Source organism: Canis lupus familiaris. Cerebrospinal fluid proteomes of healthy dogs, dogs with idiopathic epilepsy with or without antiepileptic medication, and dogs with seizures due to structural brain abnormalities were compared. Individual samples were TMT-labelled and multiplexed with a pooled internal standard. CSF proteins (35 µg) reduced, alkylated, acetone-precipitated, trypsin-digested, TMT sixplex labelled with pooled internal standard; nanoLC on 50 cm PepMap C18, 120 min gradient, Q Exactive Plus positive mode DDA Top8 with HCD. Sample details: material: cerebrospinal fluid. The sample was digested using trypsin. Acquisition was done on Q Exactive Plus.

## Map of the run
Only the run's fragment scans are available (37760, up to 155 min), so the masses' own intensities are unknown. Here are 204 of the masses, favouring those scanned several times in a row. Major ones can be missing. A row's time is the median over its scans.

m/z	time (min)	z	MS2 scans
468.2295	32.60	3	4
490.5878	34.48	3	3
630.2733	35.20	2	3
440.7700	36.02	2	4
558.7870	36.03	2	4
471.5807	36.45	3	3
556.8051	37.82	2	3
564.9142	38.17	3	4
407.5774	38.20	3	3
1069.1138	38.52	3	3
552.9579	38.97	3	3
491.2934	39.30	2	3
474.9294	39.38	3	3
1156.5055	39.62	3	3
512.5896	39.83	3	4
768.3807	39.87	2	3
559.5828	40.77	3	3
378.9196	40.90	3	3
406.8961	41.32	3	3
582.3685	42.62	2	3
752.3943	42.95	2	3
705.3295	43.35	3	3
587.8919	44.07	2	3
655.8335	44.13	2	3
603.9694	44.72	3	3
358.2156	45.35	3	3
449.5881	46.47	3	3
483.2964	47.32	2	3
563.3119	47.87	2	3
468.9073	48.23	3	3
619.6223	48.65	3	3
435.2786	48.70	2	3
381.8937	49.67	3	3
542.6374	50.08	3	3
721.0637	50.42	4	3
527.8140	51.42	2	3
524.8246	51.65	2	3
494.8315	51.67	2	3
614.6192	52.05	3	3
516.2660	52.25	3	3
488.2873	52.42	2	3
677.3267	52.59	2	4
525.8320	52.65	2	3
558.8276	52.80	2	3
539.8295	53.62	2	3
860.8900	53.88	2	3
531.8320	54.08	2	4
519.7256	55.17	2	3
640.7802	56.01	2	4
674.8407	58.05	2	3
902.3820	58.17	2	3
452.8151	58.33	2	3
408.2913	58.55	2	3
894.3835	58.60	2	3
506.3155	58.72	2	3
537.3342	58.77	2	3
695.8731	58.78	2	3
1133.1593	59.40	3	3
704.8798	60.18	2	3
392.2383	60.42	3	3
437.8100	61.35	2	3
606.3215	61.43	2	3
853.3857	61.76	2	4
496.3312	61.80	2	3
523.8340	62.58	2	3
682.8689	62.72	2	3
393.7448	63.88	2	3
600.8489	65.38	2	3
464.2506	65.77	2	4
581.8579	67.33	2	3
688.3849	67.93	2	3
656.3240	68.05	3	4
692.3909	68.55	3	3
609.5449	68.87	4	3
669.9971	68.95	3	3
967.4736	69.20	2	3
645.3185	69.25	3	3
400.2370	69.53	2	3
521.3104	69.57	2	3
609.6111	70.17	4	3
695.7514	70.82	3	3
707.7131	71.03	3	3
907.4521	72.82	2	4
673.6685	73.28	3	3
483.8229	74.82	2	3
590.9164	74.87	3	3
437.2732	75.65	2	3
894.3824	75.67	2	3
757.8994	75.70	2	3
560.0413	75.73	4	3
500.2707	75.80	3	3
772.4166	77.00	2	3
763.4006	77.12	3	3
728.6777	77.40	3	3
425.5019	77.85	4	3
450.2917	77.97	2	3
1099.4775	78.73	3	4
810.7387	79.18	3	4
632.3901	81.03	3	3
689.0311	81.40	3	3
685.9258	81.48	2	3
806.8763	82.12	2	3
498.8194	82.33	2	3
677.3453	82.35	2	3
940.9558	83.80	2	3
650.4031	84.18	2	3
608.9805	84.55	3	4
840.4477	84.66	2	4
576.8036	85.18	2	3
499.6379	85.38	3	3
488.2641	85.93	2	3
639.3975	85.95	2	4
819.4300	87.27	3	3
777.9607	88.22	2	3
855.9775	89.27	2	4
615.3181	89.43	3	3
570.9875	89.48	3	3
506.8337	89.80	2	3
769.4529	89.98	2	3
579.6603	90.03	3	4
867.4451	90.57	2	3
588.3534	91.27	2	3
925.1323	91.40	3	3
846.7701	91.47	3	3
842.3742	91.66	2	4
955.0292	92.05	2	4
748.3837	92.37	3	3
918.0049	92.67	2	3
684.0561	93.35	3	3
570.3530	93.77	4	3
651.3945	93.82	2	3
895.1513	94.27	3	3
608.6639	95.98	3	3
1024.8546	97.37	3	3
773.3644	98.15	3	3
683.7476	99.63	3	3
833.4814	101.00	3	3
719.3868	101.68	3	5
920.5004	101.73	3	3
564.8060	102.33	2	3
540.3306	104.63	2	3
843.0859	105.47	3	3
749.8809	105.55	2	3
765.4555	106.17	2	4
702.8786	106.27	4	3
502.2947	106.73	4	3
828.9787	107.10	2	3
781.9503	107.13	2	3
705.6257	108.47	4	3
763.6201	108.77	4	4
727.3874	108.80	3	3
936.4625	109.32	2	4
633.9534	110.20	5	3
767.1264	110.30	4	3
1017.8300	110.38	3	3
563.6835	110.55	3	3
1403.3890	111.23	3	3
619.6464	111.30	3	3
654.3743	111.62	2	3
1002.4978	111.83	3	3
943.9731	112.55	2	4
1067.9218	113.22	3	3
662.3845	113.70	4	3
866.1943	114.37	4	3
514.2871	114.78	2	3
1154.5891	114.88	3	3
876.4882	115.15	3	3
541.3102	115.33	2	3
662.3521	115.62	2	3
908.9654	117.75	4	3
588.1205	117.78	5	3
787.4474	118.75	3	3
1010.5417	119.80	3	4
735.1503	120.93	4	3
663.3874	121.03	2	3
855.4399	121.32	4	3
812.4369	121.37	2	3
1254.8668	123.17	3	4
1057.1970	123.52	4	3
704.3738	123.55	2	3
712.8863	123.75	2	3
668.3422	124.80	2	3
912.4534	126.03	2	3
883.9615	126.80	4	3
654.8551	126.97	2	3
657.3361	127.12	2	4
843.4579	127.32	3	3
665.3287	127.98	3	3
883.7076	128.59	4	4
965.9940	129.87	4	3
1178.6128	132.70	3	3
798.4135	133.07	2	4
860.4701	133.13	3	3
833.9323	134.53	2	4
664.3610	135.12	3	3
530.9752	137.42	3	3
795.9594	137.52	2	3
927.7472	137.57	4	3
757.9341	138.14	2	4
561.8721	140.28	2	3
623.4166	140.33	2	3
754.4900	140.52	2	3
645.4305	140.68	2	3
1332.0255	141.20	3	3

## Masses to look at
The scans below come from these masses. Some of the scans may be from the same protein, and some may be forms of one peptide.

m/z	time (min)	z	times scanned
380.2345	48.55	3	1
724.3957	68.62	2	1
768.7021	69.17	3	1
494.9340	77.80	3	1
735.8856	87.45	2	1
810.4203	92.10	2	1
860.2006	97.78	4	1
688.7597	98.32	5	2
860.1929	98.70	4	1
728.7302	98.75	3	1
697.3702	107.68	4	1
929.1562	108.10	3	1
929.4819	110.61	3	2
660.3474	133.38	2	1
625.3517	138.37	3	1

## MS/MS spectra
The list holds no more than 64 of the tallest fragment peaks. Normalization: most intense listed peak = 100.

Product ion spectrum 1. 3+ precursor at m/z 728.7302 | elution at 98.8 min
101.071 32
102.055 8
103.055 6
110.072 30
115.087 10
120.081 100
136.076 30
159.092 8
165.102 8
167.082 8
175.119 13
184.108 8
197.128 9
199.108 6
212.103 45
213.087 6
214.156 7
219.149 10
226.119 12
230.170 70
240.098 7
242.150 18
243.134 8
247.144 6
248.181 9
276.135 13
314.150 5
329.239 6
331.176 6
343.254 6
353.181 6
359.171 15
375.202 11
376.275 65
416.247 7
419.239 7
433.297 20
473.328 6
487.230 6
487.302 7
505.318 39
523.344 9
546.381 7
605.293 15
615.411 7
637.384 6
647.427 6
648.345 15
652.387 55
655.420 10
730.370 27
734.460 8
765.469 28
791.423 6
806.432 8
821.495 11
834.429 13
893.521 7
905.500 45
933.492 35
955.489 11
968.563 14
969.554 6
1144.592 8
Top candidate: YVRPGGGFVPNFQLFEK(tmt) (0.99)
Peak assignments: 376.275 (y1) | 505.318 (y2) | 652.387 (y3) | 765.469 (y4) | 893.521 (y5) | 806.432 (y12^2+) | 419.239 (b3) | 834.429 (b8) | 933.492 (b9) | 1144.592 (b11) | 487.302 (y2-H2O) | 905.500 (a9) | 212.103 (internal PGG) | 359.171 (internal PNF) | 487.230 (internal PNFQ) | 101.071 (Q immonium) | 102.055 (E immonium) | 120.081 (F immonium) | 136.076 (Y immonium) | 230.170 (cleaved tag)

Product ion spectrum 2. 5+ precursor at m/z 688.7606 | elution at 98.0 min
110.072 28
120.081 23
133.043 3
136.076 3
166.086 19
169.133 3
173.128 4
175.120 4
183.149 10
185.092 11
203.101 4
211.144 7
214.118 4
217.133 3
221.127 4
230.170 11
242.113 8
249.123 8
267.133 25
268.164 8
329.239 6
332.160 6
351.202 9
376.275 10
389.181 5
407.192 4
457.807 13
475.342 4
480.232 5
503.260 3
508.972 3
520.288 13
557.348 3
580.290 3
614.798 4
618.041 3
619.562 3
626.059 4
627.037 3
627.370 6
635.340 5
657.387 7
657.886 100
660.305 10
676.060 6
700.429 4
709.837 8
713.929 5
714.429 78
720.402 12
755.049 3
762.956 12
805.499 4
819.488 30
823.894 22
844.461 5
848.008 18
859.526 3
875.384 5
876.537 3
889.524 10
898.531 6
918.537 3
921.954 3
Top candidate: (tmt)-SC(cam)RPNDVTC(cam)VLDPVHTISHTVVSLPTFR picked at isotope +3 (0.90)
Peak assignments: 175.120 (y1) | 520.288 (y4) | 720.402 (y6) | 918.537 (y8) | 480.232 (b6^2+) | 580.290 (b8^2+) | 660.305 (b9^2+) | 709.837 (b10^2+) | 823.894 (b12^2+) | 921.954 (b14^2+) | 503.260 (y4-NH3) | 110.072 (H immonium) | 120.081 (F immonium) | 133.043 (C(cam) immonium) | 230.170 (cleaved tag)

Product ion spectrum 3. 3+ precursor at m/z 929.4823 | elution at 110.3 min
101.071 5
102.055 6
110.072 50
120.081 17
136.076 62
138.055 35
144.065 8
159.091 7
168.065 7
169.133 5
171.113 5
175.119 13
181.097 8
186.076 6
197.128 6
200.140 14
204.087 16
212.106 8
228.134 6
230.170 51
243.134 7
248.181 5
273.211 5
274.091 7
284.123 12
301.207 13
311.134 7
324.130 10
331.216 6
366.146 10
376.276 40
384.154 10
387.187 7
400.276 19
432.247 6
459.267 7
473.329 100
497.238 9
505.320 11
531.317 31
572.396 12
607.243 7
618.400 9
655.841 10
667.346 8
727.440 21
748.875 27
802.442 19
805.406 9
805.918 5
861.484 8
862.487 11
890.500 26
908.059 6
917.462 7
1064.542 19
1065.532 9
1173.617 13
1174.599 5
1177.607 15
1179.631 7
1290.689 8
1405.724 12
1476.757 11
Top candidate: (tmt)-AVMPVYPAN(deam)HADIIFDITEGNLR (0.95)
Peak assignments: 175.119 (y1) | 459.267 (y4) | 802.442 (y7) | 917.462 (y8) | 1064.542 (y9) | 1177.607 (y10) | 1290.689 (y11) | 1405.724 (y12) | 1476.757 (y13) | 301.207 (b1) | 400.276 (b2) | 531.317 (b3) | 727.440 (b5) | 890.500 (b6) | 1173.617 (b9) | 655.841 (b10^2+) | 748.875 (b12^2+) | 805.406 (b13^2+) | 273.211 (a1) | 169.133 (internal PV-CO) | 197.128 (internal PV) | 200.140 (internal NL-CO) | 228.134 (internal NL) | 284.123 (internal PAN(deam)) | 324.130 (internal AN(deam)H) | 607.243 (internal PAN(deam)HAD) | 102.055 (E immonium) | 110.072 (H immonium) | 120.081 (F immonium) | 136.076 (Y immonium) | 230.170 (cleaved tag)

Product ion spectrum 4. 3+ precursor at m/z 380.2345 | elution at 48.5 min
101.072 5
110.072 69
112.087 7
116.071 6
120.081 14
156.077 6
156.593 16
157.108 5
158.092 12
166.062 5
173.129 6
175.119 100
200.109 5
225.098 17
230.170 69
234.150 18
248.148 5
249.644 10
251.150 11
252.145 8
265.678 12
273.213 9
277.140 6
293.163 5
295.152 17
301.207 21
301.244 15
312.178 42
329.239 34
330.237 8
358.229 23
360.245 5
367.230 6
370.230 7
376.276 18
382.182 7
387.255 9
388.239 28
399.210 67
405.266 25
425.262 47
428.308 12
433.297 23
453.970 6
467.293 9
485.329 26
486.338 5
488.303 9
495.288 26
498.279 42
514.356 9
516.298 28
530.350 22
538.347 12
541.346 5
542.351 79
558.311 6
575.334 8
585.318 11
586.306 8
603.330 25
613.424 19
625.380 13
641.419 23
Top candidate: (tmt)-VVGGVVSHR (0.99)
Peak assignments: 175.119 (y1) | 312.178 (y2) | 156.593 (y2^2+) | 399.210 (y3) | 200.109 (y3^2+) | 498.279 (y4) | 249.644 (y4^2+) | 329.239 (b1) | 428.308 (b2) | 485.329 (b3) | 542.351 (b4) | 641.419 (b5) | 157.108 (y1-H2O) | 158.092 (y1-NH3) | 295.152 (y2-NH3) | 382.182 (y3-NH3) | 301.244 (a1) | 514.356 (a4) | 613.424 (a5) | 225.098 (internal SH) | 110.072 (H immonium) | 112.087 (R-NH3 immonium) | 230.170 (cleaved tag)

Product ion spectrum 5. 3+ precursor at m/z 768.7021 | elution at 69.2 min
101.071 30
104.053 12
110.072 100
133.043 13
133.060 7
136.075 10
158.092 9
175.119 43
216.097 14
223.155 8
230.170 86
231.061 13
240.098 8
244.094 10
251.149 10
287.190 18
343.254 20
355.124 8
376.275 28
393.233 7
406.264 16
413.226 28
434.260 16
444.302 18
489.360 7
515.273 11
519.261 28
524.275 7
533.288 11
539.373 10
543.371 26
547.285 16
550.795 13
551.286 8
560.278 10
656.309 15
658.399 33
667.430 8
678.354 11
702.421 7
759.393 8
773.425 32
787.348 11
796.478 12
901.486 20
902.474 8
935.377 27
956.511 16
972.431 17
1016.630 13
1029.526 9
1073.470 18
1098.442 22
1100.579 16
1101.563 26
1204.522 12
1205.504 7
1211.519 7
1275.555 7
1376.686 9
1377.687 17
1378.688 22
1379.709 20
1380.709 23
Top candidate: (tmt)-LTVDDQQAMTGQMAGDHTR (0.99)
Peak assignments: 175.119 (y1) | 413.226 (y3) | 656.309 (y6) | 787.348 (y7) | 972.431 (y9) | 1073.470 (y10) | 1204.522 (y11) | 1275.555 (y12) | 343.254 (b1) | 444.302 (b2) | 543.371 (b3) | 658.399 (b4) | 773.425 (b5) | 901.486 (b6) | 1100.579 (b8) | 158.092 (y1-NH3) | 244.094 (internal AGD) | 101.071 (Q immonium) | 104.053 (M immonium) | 110.072 (H immonium) | 230.170 (cleaved tag)

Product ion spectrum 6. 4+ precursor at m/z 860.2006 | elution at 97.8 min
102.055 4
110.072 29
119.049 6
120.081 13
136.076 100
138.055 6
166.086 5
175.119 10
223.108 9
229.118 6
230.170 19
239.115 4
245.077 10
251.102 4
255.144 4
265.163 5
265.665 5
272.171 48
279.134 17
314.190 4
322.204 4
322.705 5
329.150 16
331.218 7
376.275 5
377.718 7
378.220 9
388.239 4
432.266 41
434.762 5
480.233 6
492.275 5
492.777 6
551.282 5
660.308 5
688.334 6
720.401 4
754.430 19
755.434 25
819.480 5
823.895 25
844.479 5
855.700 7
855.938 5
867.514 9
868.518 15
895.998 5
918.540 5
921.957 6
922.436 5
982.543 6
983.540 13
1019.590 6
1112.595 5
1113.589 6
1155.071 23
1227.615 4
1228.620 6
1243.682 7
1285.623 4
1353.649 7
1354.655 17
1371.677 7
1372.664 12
Top candidate: (tmt)-SC(cam)RPNDVTC(cam)VLDPVHTISHTVVSLPTFR picked at isotope +1 (0.90)
Peak assignments: 175.119 (y1) | 720.401 (y6) | 819.480 (y7) | 918.540 (y8) | 1019.590 (y9) | 1243.682 (y11) | 895.998 (y16^2+) | 480.233 (b6^2+) | 660.308 (b9^2+) | 823.895 (b12^2+) | 921.957 (b14^2+) | 855.700 (prec-NH3^4+) | 110.072 (H immonium) | 120.081 (F immonium) | 230.170 (cleaved tag)

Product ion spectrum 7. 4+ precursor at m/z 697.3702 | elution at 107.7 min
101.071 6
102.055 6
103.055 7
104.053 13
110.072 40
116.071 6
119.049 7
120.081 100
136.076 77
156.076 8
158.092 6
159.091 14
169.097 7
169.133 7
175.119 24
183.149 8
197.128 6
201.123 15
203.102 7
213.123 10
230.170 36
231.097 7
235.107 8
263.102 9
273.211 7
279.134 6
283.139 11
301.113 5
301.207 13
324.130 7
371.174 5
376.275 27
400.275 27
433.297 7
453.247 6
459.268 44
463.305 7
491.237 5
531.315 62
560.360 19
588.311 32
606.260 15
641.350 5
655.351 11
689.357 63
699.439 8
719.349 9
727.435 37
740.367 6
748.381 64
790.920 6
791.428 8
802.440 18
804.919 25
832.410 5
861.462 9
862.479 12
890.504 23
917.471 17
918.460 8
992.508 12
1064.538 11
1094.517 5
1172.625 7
Top candidate: (tmt)-AVMPVYPANHADIIFDITEGNLR picked at isotope +1 (0.99)
Peak assignments: 175.119 (y1) | 459.268 (y4) | 588.311 (y5) | 689.357 (y6) | 802.440 (y7) | 917.471 (y8) | 1064.538 (y9) | 301.207 (b1) | 400.275 (b2) | 531.315 (b3) | 727.435 (b5) | 890.504 (b6) | 1172.625 (b9) | 655.351 (b10^2+) | 748.381 (b12^2+) | 804.919 (b13^2+) | 861.462 (b14^2+) | 992.508 (b16^2+) | 158.092 (y1-NH3) | 273.211 (a1) | 699.439 (a5) | 169.097 (internal PA) | 169.133 (internal PV-CO) | 197.128 (internal PV) | 203.102 (internal TE-CO) | 231.097 (internal TE) | 235.107 (internal FD-CO) | 263.102 (internal FD) | 283.139 (internal PAN) | 301.113 (internal EGN) | 324.130 (internal HAD) | 491.237 (internal PANHA) | 606.260 (internal PANHAD) | 102.055 (E immonium) | 104.053 (M immonium) | 110.072 (H immonium) | 120.081 (F immonium) | 136.076 (Y immonium) | 230.170 (cleaved tag)

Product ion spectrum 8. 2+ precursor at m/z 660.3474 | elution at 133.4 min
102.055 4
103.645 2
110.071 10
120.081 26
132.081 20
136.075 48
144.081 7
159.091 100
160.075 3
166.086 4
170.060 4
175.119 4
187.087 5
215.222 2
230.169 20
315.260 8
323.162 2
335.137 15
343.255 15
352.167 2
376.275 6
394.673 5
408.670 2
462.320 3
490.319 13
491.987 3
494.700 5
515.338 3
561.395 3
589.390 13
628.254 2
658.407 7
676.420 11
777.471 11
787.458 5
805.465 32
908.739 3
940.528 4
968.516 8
Top candidate: (tmt)-IFVSEYWF (0.99)
Peak assignments: 166.086 (y1) | 352.167 (y2) | 343.255 (b1) | 490.319 (b2) | 589.390 (b3) | 676.420 (b4) | 805.465 (b5) | 968.516 (b6) | 658.407 (b4-H2O) | 787.458 (b5-H2O) | 315.260 (a1) | 462.320 (a2) | 561.395 (a3) | 777.471 (a5) | 940.528 (a6) | 102.055 (E immonium) | 120.081 (F immonium) | 136.075 (Y immonium) | 159.091 (W immonium) | 230.169 (cleaved tag)

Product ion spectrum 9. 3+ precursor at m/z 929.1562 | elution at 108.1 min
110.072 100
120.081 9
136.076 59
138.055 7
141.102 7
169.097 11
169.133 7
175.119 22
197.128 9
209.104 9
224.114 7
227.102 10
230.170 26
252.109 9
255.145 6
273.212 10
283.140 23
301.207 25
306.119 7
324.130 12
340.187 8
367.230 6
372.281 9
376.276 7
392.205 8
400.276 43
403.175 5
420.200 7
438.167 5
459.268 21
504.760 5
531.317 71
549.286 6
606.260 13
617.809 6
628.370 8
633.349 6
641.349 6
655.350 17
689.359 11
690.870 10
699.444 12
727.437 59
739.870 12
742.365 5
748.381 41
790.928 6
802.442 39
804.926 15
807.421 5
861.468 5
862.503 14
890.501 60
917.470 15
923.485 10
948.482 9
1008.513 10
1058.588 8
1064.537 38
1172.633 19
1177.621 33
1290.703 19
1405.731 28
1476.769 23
Relative to scan 3, this peptide measures about 0.98 Da lighter. Recurring here: that scan's y4, y7, y8, y9, y10, y11, y12 and y13. Moved by the same mass, divided by the ion's charge: scan 3's b9 to 1172.633, b10^2+ to 655.350, b12^2+ to 748.381, b13^2+ to 804.926.
Top candidate: (tmt)-AVMPVYPANHADIIFDITEGNLR (0.99)
Peak assignments: 175.119 (y1) | 459.268 (y4) | 689.359 (y6) | 802.442 (y7) | 917.470 (y8) | 1064.537 (y9) | 1177.621 (y10) | 1290.703 (y11) | 1405.731 (y12) | 1476.769 (y13) | 807.421 (y14^2+) | 948.482 (y17^2+) | 301.207 (b1) | 400.276 (b2) | 531.317 (b3) | 628.370 (b4) | 727.437 (b5) | 890.501 (b6) | 1058.588 (b8) | 1172.633 (b9) | 655.350 (b10^2+) | 690.870 (b11^2+) | 748.381 (b12^2+) | 804.926 (b13^2+) | 861.468 (b14^2+) | 739.870 (b12-NH3^2+) | 273.212 (a1) | 372.281 (a2) | 699.444 (a5) | 862.503 (a6) | 923.485 (prec-NH3^3+) | 141.102 (internal PA-CO) | 169.097 (internal PA) | 169.133 (internal PV-CO) | 197.128 (internal PV) | 209.104 (internal HA) | 224.114 (internal NH-CO) | 252.109 (internal NH) | 283.140 (internal PAN) | 324.130 (internal HAD) | 420.200 (internal PANH) | 606.260 (internal PANHAD) | 110.072 (H immonium) | 120.081 (F immonium) | 136.076 (Y immonium) | 230.170 (cleaved tag)

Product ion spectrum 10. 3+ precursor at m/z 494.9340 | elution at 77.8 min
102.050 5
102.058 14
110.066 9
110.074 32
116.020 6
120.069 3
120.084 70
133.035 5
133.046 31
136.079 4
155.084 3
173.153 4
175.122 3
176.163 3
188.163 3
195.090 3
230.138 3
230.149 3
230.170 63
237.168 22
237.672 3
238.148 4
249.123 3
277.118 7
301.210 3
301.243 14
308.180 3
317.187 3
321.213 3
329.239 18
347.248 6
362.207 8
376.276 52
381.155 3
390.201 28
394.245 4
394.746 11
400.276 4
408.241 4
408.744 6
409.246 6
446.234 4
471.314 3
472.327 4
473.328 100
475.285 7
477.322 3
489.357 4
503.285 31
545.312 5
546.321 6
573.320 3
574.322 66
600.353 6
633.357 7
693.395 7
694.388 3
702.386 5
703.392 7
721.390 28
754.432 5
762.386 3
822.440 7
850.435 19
Top candidate: (tmt)-C(cam)LAFEC(cam)PK(tmt) (0.99)
Peak assignments: 376.276 (y1) | 473.328 (y2) | 237.168 (y2^2+) | 633.357 (y3) | 317.187 (y3^2+) | 390.201 (b1) | 503.285 (b2) | 574.322 (b3) | 721.390 (b4) | 850.435 (b5) | 446.234 (y5-H2O^2+) | 362.207 (a1) | 475.285 (a2) | 546.321 (a3) | 693.395 (a4) | 822.440 (a5) | 249.123 (internal FE-CO) | 277.118 (internal FE) | 230.170 (cleaved tag)

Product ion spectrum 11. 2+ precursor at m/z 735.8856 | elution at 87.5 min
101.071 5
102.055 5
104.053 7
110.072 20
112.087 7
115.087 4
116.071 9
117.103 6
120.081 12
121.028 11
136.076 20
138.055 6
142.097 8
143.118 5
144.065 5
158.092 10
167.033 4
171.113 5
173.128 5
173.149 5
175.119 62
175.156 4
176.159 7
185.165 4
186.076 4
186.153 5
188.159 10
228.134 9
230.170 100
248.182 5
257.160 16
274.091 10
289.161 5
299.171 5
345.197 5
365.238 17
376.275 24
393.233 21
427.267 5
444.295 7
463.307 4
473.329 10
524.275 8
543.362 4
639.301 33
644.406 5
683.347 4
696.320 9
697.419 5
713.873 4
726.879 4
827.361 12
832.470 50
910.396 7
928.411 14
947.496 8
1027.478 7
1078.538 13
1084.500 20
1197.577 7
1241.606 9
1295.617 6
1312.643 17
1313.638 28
Top candidate: (tmt)-YMDGMTVGIVR (0.99)
Peak assignments: 175.119 (y1) | 444.295 (y4) | 543.362 (y5) | 644.406 (y6) | 832.470 (y8) | 947.496 (y9) | 1078.538 (y10) | 393.233 (b1) | 524.275 (b2) | 639.301 (b3) | 696.320 (b4) | 827.361 (b5) | 928.411 (b6) | 1027.478 (b7) | 1084.500 (b8) | 1197.577 (b9) | 158.092 (y1-NH3) | 257.160 (y2-NH3) | 427.267 (y4-NH3) | 910.396 (b6-H2O) | 365.238 (a1) | 726.879 (prec-H2O^2+) | 143.118 (internal GI-CO) | 171.113 (internal GI) | 104.053 (M immonium) | 112.087 (R-NH3 immonium) | 136.076 (Y immonium) | 230.170 (cleaved tag)

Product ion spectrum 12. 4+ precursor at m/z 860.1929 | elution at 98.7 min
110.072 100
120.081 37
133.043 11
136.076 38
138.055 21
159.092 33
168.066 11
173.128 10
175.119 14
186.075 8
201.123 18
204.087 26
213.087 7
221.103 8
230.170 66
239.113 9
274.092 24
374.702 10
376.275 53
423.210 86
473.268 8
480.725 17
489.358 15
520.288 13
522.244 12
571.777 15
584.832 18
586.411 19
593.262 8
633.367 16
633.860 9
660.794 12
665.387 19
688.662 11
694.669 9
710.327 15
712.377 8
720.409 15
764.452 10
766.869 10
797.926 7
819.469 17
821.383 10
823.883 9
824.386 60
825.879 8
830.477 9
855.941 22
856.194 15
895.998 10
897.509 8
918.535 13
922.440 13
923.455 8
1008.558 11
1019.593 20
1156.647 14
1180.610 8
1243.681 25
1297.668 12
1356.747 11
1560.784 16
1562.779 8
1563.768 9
Top candidate: (tmt)-SC(cam)RPN(deam)DVTC(cam)VLDPVHTISHTVVSLPTFR (0.98)
Peak assignments: 175.119 (y1) | 520.288 (y4) | 633.367 (y5) | 720.409 (y6) | 819.469 (y7) | 918.535 (y8) | 1019.593 (y9) | 1156.647 (y10) | 1243.681 (y11) | 1356.747 (y12) | 797.926 (y14^2+) | 895.998 (y16^2+) | 423.210 (b5^2+) | 480.725 (b6^2+) | 660.794 (b9^2+) | 710.327 (b10^2+) | 766.869 (b11^2+) | 824.386 (b12^2+) | 922.440 (b14^2+) | 694.669 (b16^3+) | 712.377 (b4-H2O) | 571.777 (b8-H2O^2+) | 855.941 (prec-NH3^4+) | 173.128 (internal VT-CO) | 201.123 (internal VT) | 213.087 (internal PN(deam)) | 221.103 (internal HT-H2O) | 239.113 (internal HT) | 110.072 (H immonium) | 120.081 (F immonium) | 133.043 (C(cam) immonium) | 230.170 (cleaved tag) | 856.194 (prec-NH3^4+ isotope)

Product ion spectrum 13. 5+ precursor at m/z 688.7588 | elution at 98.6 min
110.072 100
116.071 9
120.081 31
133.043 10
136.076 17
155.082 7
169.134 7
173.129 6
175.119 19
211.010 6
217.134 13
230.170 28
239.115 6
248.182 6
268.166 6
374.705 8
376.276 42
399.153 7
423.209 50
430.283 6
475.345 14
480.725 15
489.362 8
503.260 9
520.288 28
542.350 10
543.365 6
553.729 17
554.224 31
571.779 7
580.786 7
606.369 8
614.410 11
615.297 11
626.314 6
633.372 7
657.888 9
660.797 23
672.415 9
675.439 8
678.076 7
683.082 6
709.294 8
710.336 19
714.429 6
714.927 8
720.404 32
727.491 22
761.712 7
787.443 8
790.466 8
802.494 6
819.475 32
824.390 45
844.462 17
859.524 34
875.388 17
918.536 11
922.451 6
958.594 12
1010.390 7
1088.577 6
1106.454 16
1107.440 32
Top candidate: (tmt)-SC(cam)RPN(deam)DVTC(cam)VLDPVHTISHTVVSLPTFR picked at isotope +2 (0.90)
Peak assignments: 175.119 (y1) | 520.288 (y4) | 633.372 (y5) | 720.404 (y6) | 819.475 (y7) | 918.536 (y8) | 423.209 (b5^2+) | 480.725 (b6^2+) | 580.786 (b8^2+) | 660.797 (b9^2+) | 710.336 (b10^2+) | 824.390 (b12^2+) | 922.451 (b14^2+) | 503.260 (y4-NH3) | 571.779 (b8-H2O^2+) | 239.115 (internal HT) | 110.072 (H immonium) | 120.081 (F immonium) | 133.043 (C(cam) immonium) | 230.170 (cleaved tag)

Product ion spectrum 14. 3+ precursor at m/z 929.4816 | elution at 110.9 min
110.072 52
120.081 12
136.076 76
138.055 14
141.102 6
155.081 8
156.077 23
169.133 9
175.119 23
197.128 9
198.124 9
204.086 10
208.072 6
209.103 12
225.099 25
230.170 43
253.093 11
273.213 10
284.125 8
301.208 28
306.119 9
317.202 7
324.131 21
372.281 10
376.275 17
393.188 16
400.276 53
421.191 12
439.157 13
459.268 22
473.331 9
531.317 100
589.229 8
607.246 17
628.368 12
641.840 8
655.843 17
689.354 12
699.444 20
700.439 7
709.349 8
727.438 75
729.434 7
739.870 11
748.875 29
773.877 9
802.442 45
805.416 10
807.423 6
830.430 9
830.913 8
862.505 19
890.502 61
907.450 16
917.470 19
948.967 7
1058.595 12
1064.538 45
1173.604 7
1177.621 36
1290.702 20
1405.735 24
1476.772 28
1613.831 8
Same precursor as scan 3. Recurring here: scan 3's y4, y7, y8, y9, y10, y11, y12 and y13.
Top candidate: (tmt)-AVMPVYPAN(deam)HADIIFDITEGNLR (0.98)
Peak assignments: 175.119 (y1) | 459.268 (y4) | 689.354 (y6) | 802.442 (y7) | 917.470 (y8) | 1064.538 (y9) | 1177.621 (y10) | 1290.702 (y11) | 1405.735 (y12) | 1476.772 (y13) | 1613.831 (y14) | 807.423 (y14^2+) | 301.208 (b1) | 400.276 (b2) | 531.317 (b3) | 628.368 (b4) | 727.438 (b5) | 890.502 (b6) | 1058.595 (b8) | 655.843 (b10^2+) | 748.875 (b12^2+) | 805.416 (b13^2+) | 739.870 (b12-H2O^2+) | 273.213 (a1) | 372.281 (a2) | 699.444 (a5) | 862.505 (a6) | 169.133 (internal PV-CO) | 197.128 (internal PV) | 209.103 (internal HA) | 225.099 (internal N(deam)H-CO) | 253.093 (internal N(deam)H) | 284.125 (internal PAN(deam)) | 324.131 (internal AN(deam)H) | 439.157 (internal N(deam)HAD) | 607.246 (internal PAN(deam)HAD) | 110.072 (H immonium) | 120.081 (F immonium) | 136.076 (Y immonium) | 230.170 (cleaved tag)

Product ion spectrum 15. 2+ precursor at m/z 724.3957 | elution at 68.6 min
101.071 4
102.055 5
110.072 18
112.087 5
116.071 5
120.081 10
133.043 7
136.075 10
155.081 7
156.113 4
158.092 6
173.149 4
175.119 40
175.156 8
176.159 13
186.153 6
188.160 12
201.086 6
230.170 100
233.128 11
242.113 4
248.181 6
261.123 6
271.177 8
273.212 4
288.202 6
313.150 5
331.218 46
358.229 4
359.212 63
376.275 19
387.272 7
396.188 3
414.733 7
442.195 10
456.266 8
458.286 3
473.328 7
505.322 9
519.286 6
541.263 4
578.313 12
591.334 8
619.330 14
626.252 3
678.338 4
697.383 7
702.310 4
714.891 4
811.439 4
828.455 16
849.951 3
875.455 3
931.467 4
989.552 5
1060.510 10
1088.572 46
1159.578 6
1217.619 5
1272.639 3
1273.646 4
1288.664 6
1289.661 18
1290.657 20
Top candidate: (tmt)-EPYPGSAEVIR picked at isotope +1 (0.99)
Peak assignments: 175.119 (y1) | 288.202 (y2) | 387.272 (y3) | 828.455 (y8) | 414.733 (y8^2+) | 1088.572 (y10) | 359.212 (b1) | 456.266 (b2) | 619.330 (b3) | 931.467 (b7) | 1060.510 (b8) | 1159.578 (b9) | 158.092 (y1-NH3) | 271.177 (y2-NH3) | 811.439 (y8-NH3) | 331.218 (a1) | 591.334 (a3) | 714.891 (prec-H2O^2+) | 155.081 (internal PG) | 201.086 (internal AE) | 233.128 (internal PY-CO) | 242.113 (internal PGS) | 261.123 (internal PY) | 313.150 (internal PGSA) | 442.195 (internal PGSAE) | 541.263 (internal PGSAEV) | 102.055 (E immonium) | 112.087 (R-NH3 immonium) | 136.075 (Y immonium) | 230.170 (cleaved tag)

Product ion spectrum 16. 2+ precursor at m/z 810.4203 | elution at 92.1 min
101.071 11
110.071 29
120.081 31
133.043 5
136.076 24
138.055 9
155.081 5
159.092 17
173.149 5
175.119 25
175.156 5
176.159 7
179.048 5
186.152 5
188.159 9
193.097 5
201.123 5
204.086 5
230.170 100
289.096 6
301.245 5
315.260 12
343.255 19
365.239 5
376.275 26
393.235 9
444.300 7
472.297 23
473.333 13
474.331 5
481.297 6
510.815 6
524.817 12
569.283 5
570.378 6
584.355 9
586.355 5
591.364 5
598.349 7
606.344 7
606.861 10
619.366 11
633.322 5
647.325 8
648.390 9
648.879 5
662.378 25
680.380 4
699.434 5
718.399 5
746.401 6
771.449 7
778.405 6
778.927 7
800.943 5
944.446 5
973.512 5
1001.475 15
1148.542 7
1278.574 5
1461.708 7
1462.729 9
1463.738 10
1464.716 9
Top candidate: (tmt)-LEFPGAEGQWTR (0.60)
Peak assignments: 175.119 (y1) | 647.325 (y5) | 1001.475 (y9) | 1148.542 (y10) | 343.255 (b1) | 472.297 (b2) | 619.366 (b3) | 973.512 (b7) | 315.260 (a1) | 444.300 (a2) | 591.364 (a3) | 101.071 (Q immonium) | 120.081 (F immonium) | 159.092 (W immonium) | 230.170 (cleaved tag)

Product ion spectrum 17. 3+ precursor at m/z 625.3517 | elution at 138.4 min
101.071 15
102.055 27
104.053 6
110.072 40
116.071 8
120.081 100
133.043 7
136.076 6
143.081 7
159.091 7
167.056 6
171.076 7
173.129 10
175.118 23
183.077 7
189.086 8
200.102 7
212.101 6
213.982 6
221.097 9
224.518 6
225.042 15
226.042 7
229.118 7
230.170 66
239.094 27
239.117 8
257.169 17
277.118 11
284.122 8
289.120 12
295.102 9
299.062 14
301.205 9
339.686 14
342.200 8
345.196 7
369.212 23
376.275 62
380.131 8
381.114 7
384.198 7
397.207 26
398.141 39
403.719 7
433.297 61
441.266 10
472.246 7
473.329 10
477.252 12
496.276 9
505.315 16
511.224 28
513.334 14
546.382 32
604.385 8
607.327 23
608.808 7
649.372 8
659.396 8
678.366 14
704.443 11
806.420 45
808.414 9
Top candidate: none found

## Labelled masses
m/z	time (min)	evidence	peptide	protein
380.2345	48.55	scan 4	(tmt)-VVGGVVSHR	FBLN1
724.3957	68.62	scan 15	(tmt)-EPYPGSAEVIR picked at isotope +1	NRXN1
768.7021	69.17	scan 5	(tmt)-LTVDDQQAMTGQMAGDHTR	NRXN1
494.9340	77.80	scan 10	(tmt)-C(cam)LAFEC(cam)PK(tmt)	FBLN1
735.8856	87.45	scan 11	(tmt)-YMDGMTVGIVR	FBLN1
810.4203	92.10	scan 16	(tmt)-LEFPGAEGQWTR (uncertain)	NRXN1, if the peptide is right
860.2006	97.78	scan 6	(tmt)-SC(cam)RPNDVTC(cam)VLDPVHTISHTVVSLPTFR picked at isotope +1	FBLN1
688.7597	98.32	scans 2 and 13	(tmt)-SC(cam)RPN(deam)DVTC(cam)VLDPVHTISHTVVSLPTFR picked at isotope +2	FBLN1
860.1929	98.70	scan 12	(tmt)-SC(cam)RPN(deam)DVTC(cam)VLDPVHTISHTVVSLPTFR	FBLN1
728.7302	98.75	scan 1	YVRPGGGFVPNFQLFEK(tmt)	GPX3
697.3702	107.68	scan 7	(tmt)-AVMPVYPANHADIIFDITEGNLR picked at isotope +1	FBLN1
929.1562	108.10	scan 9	(tmt)-AVMPVYPANHADIIFDITEGNLR	FBLN1
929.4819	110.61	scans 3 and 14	(tmt)-AVMPVYPAN(deam)HADIIFDITEGNLR	FBLN1
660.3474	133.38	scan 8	(tmt)-IFVSEYWF	FBLN1
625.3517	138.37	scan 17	not assigned	-

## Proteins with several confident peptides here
- Scans 2, 3, 4, 6, 7, 8, 9, 10, 11, 12, 13 and 14: 6 peptides of Fibulin-1 (FBLN1, A0A8P0P8W2). These scans cover residues 610-617, 639-666, 679-701, 710-720, 740-748 and 755-762 of its 762 residues.
- Scans 5 and 15: 2 peptides of Neurexin-1 (NRXN1, A0A8C0SP61). These scans cover residues 823-841 and 1415-1425 of its 1507 residues. Scan 16 may belong here too.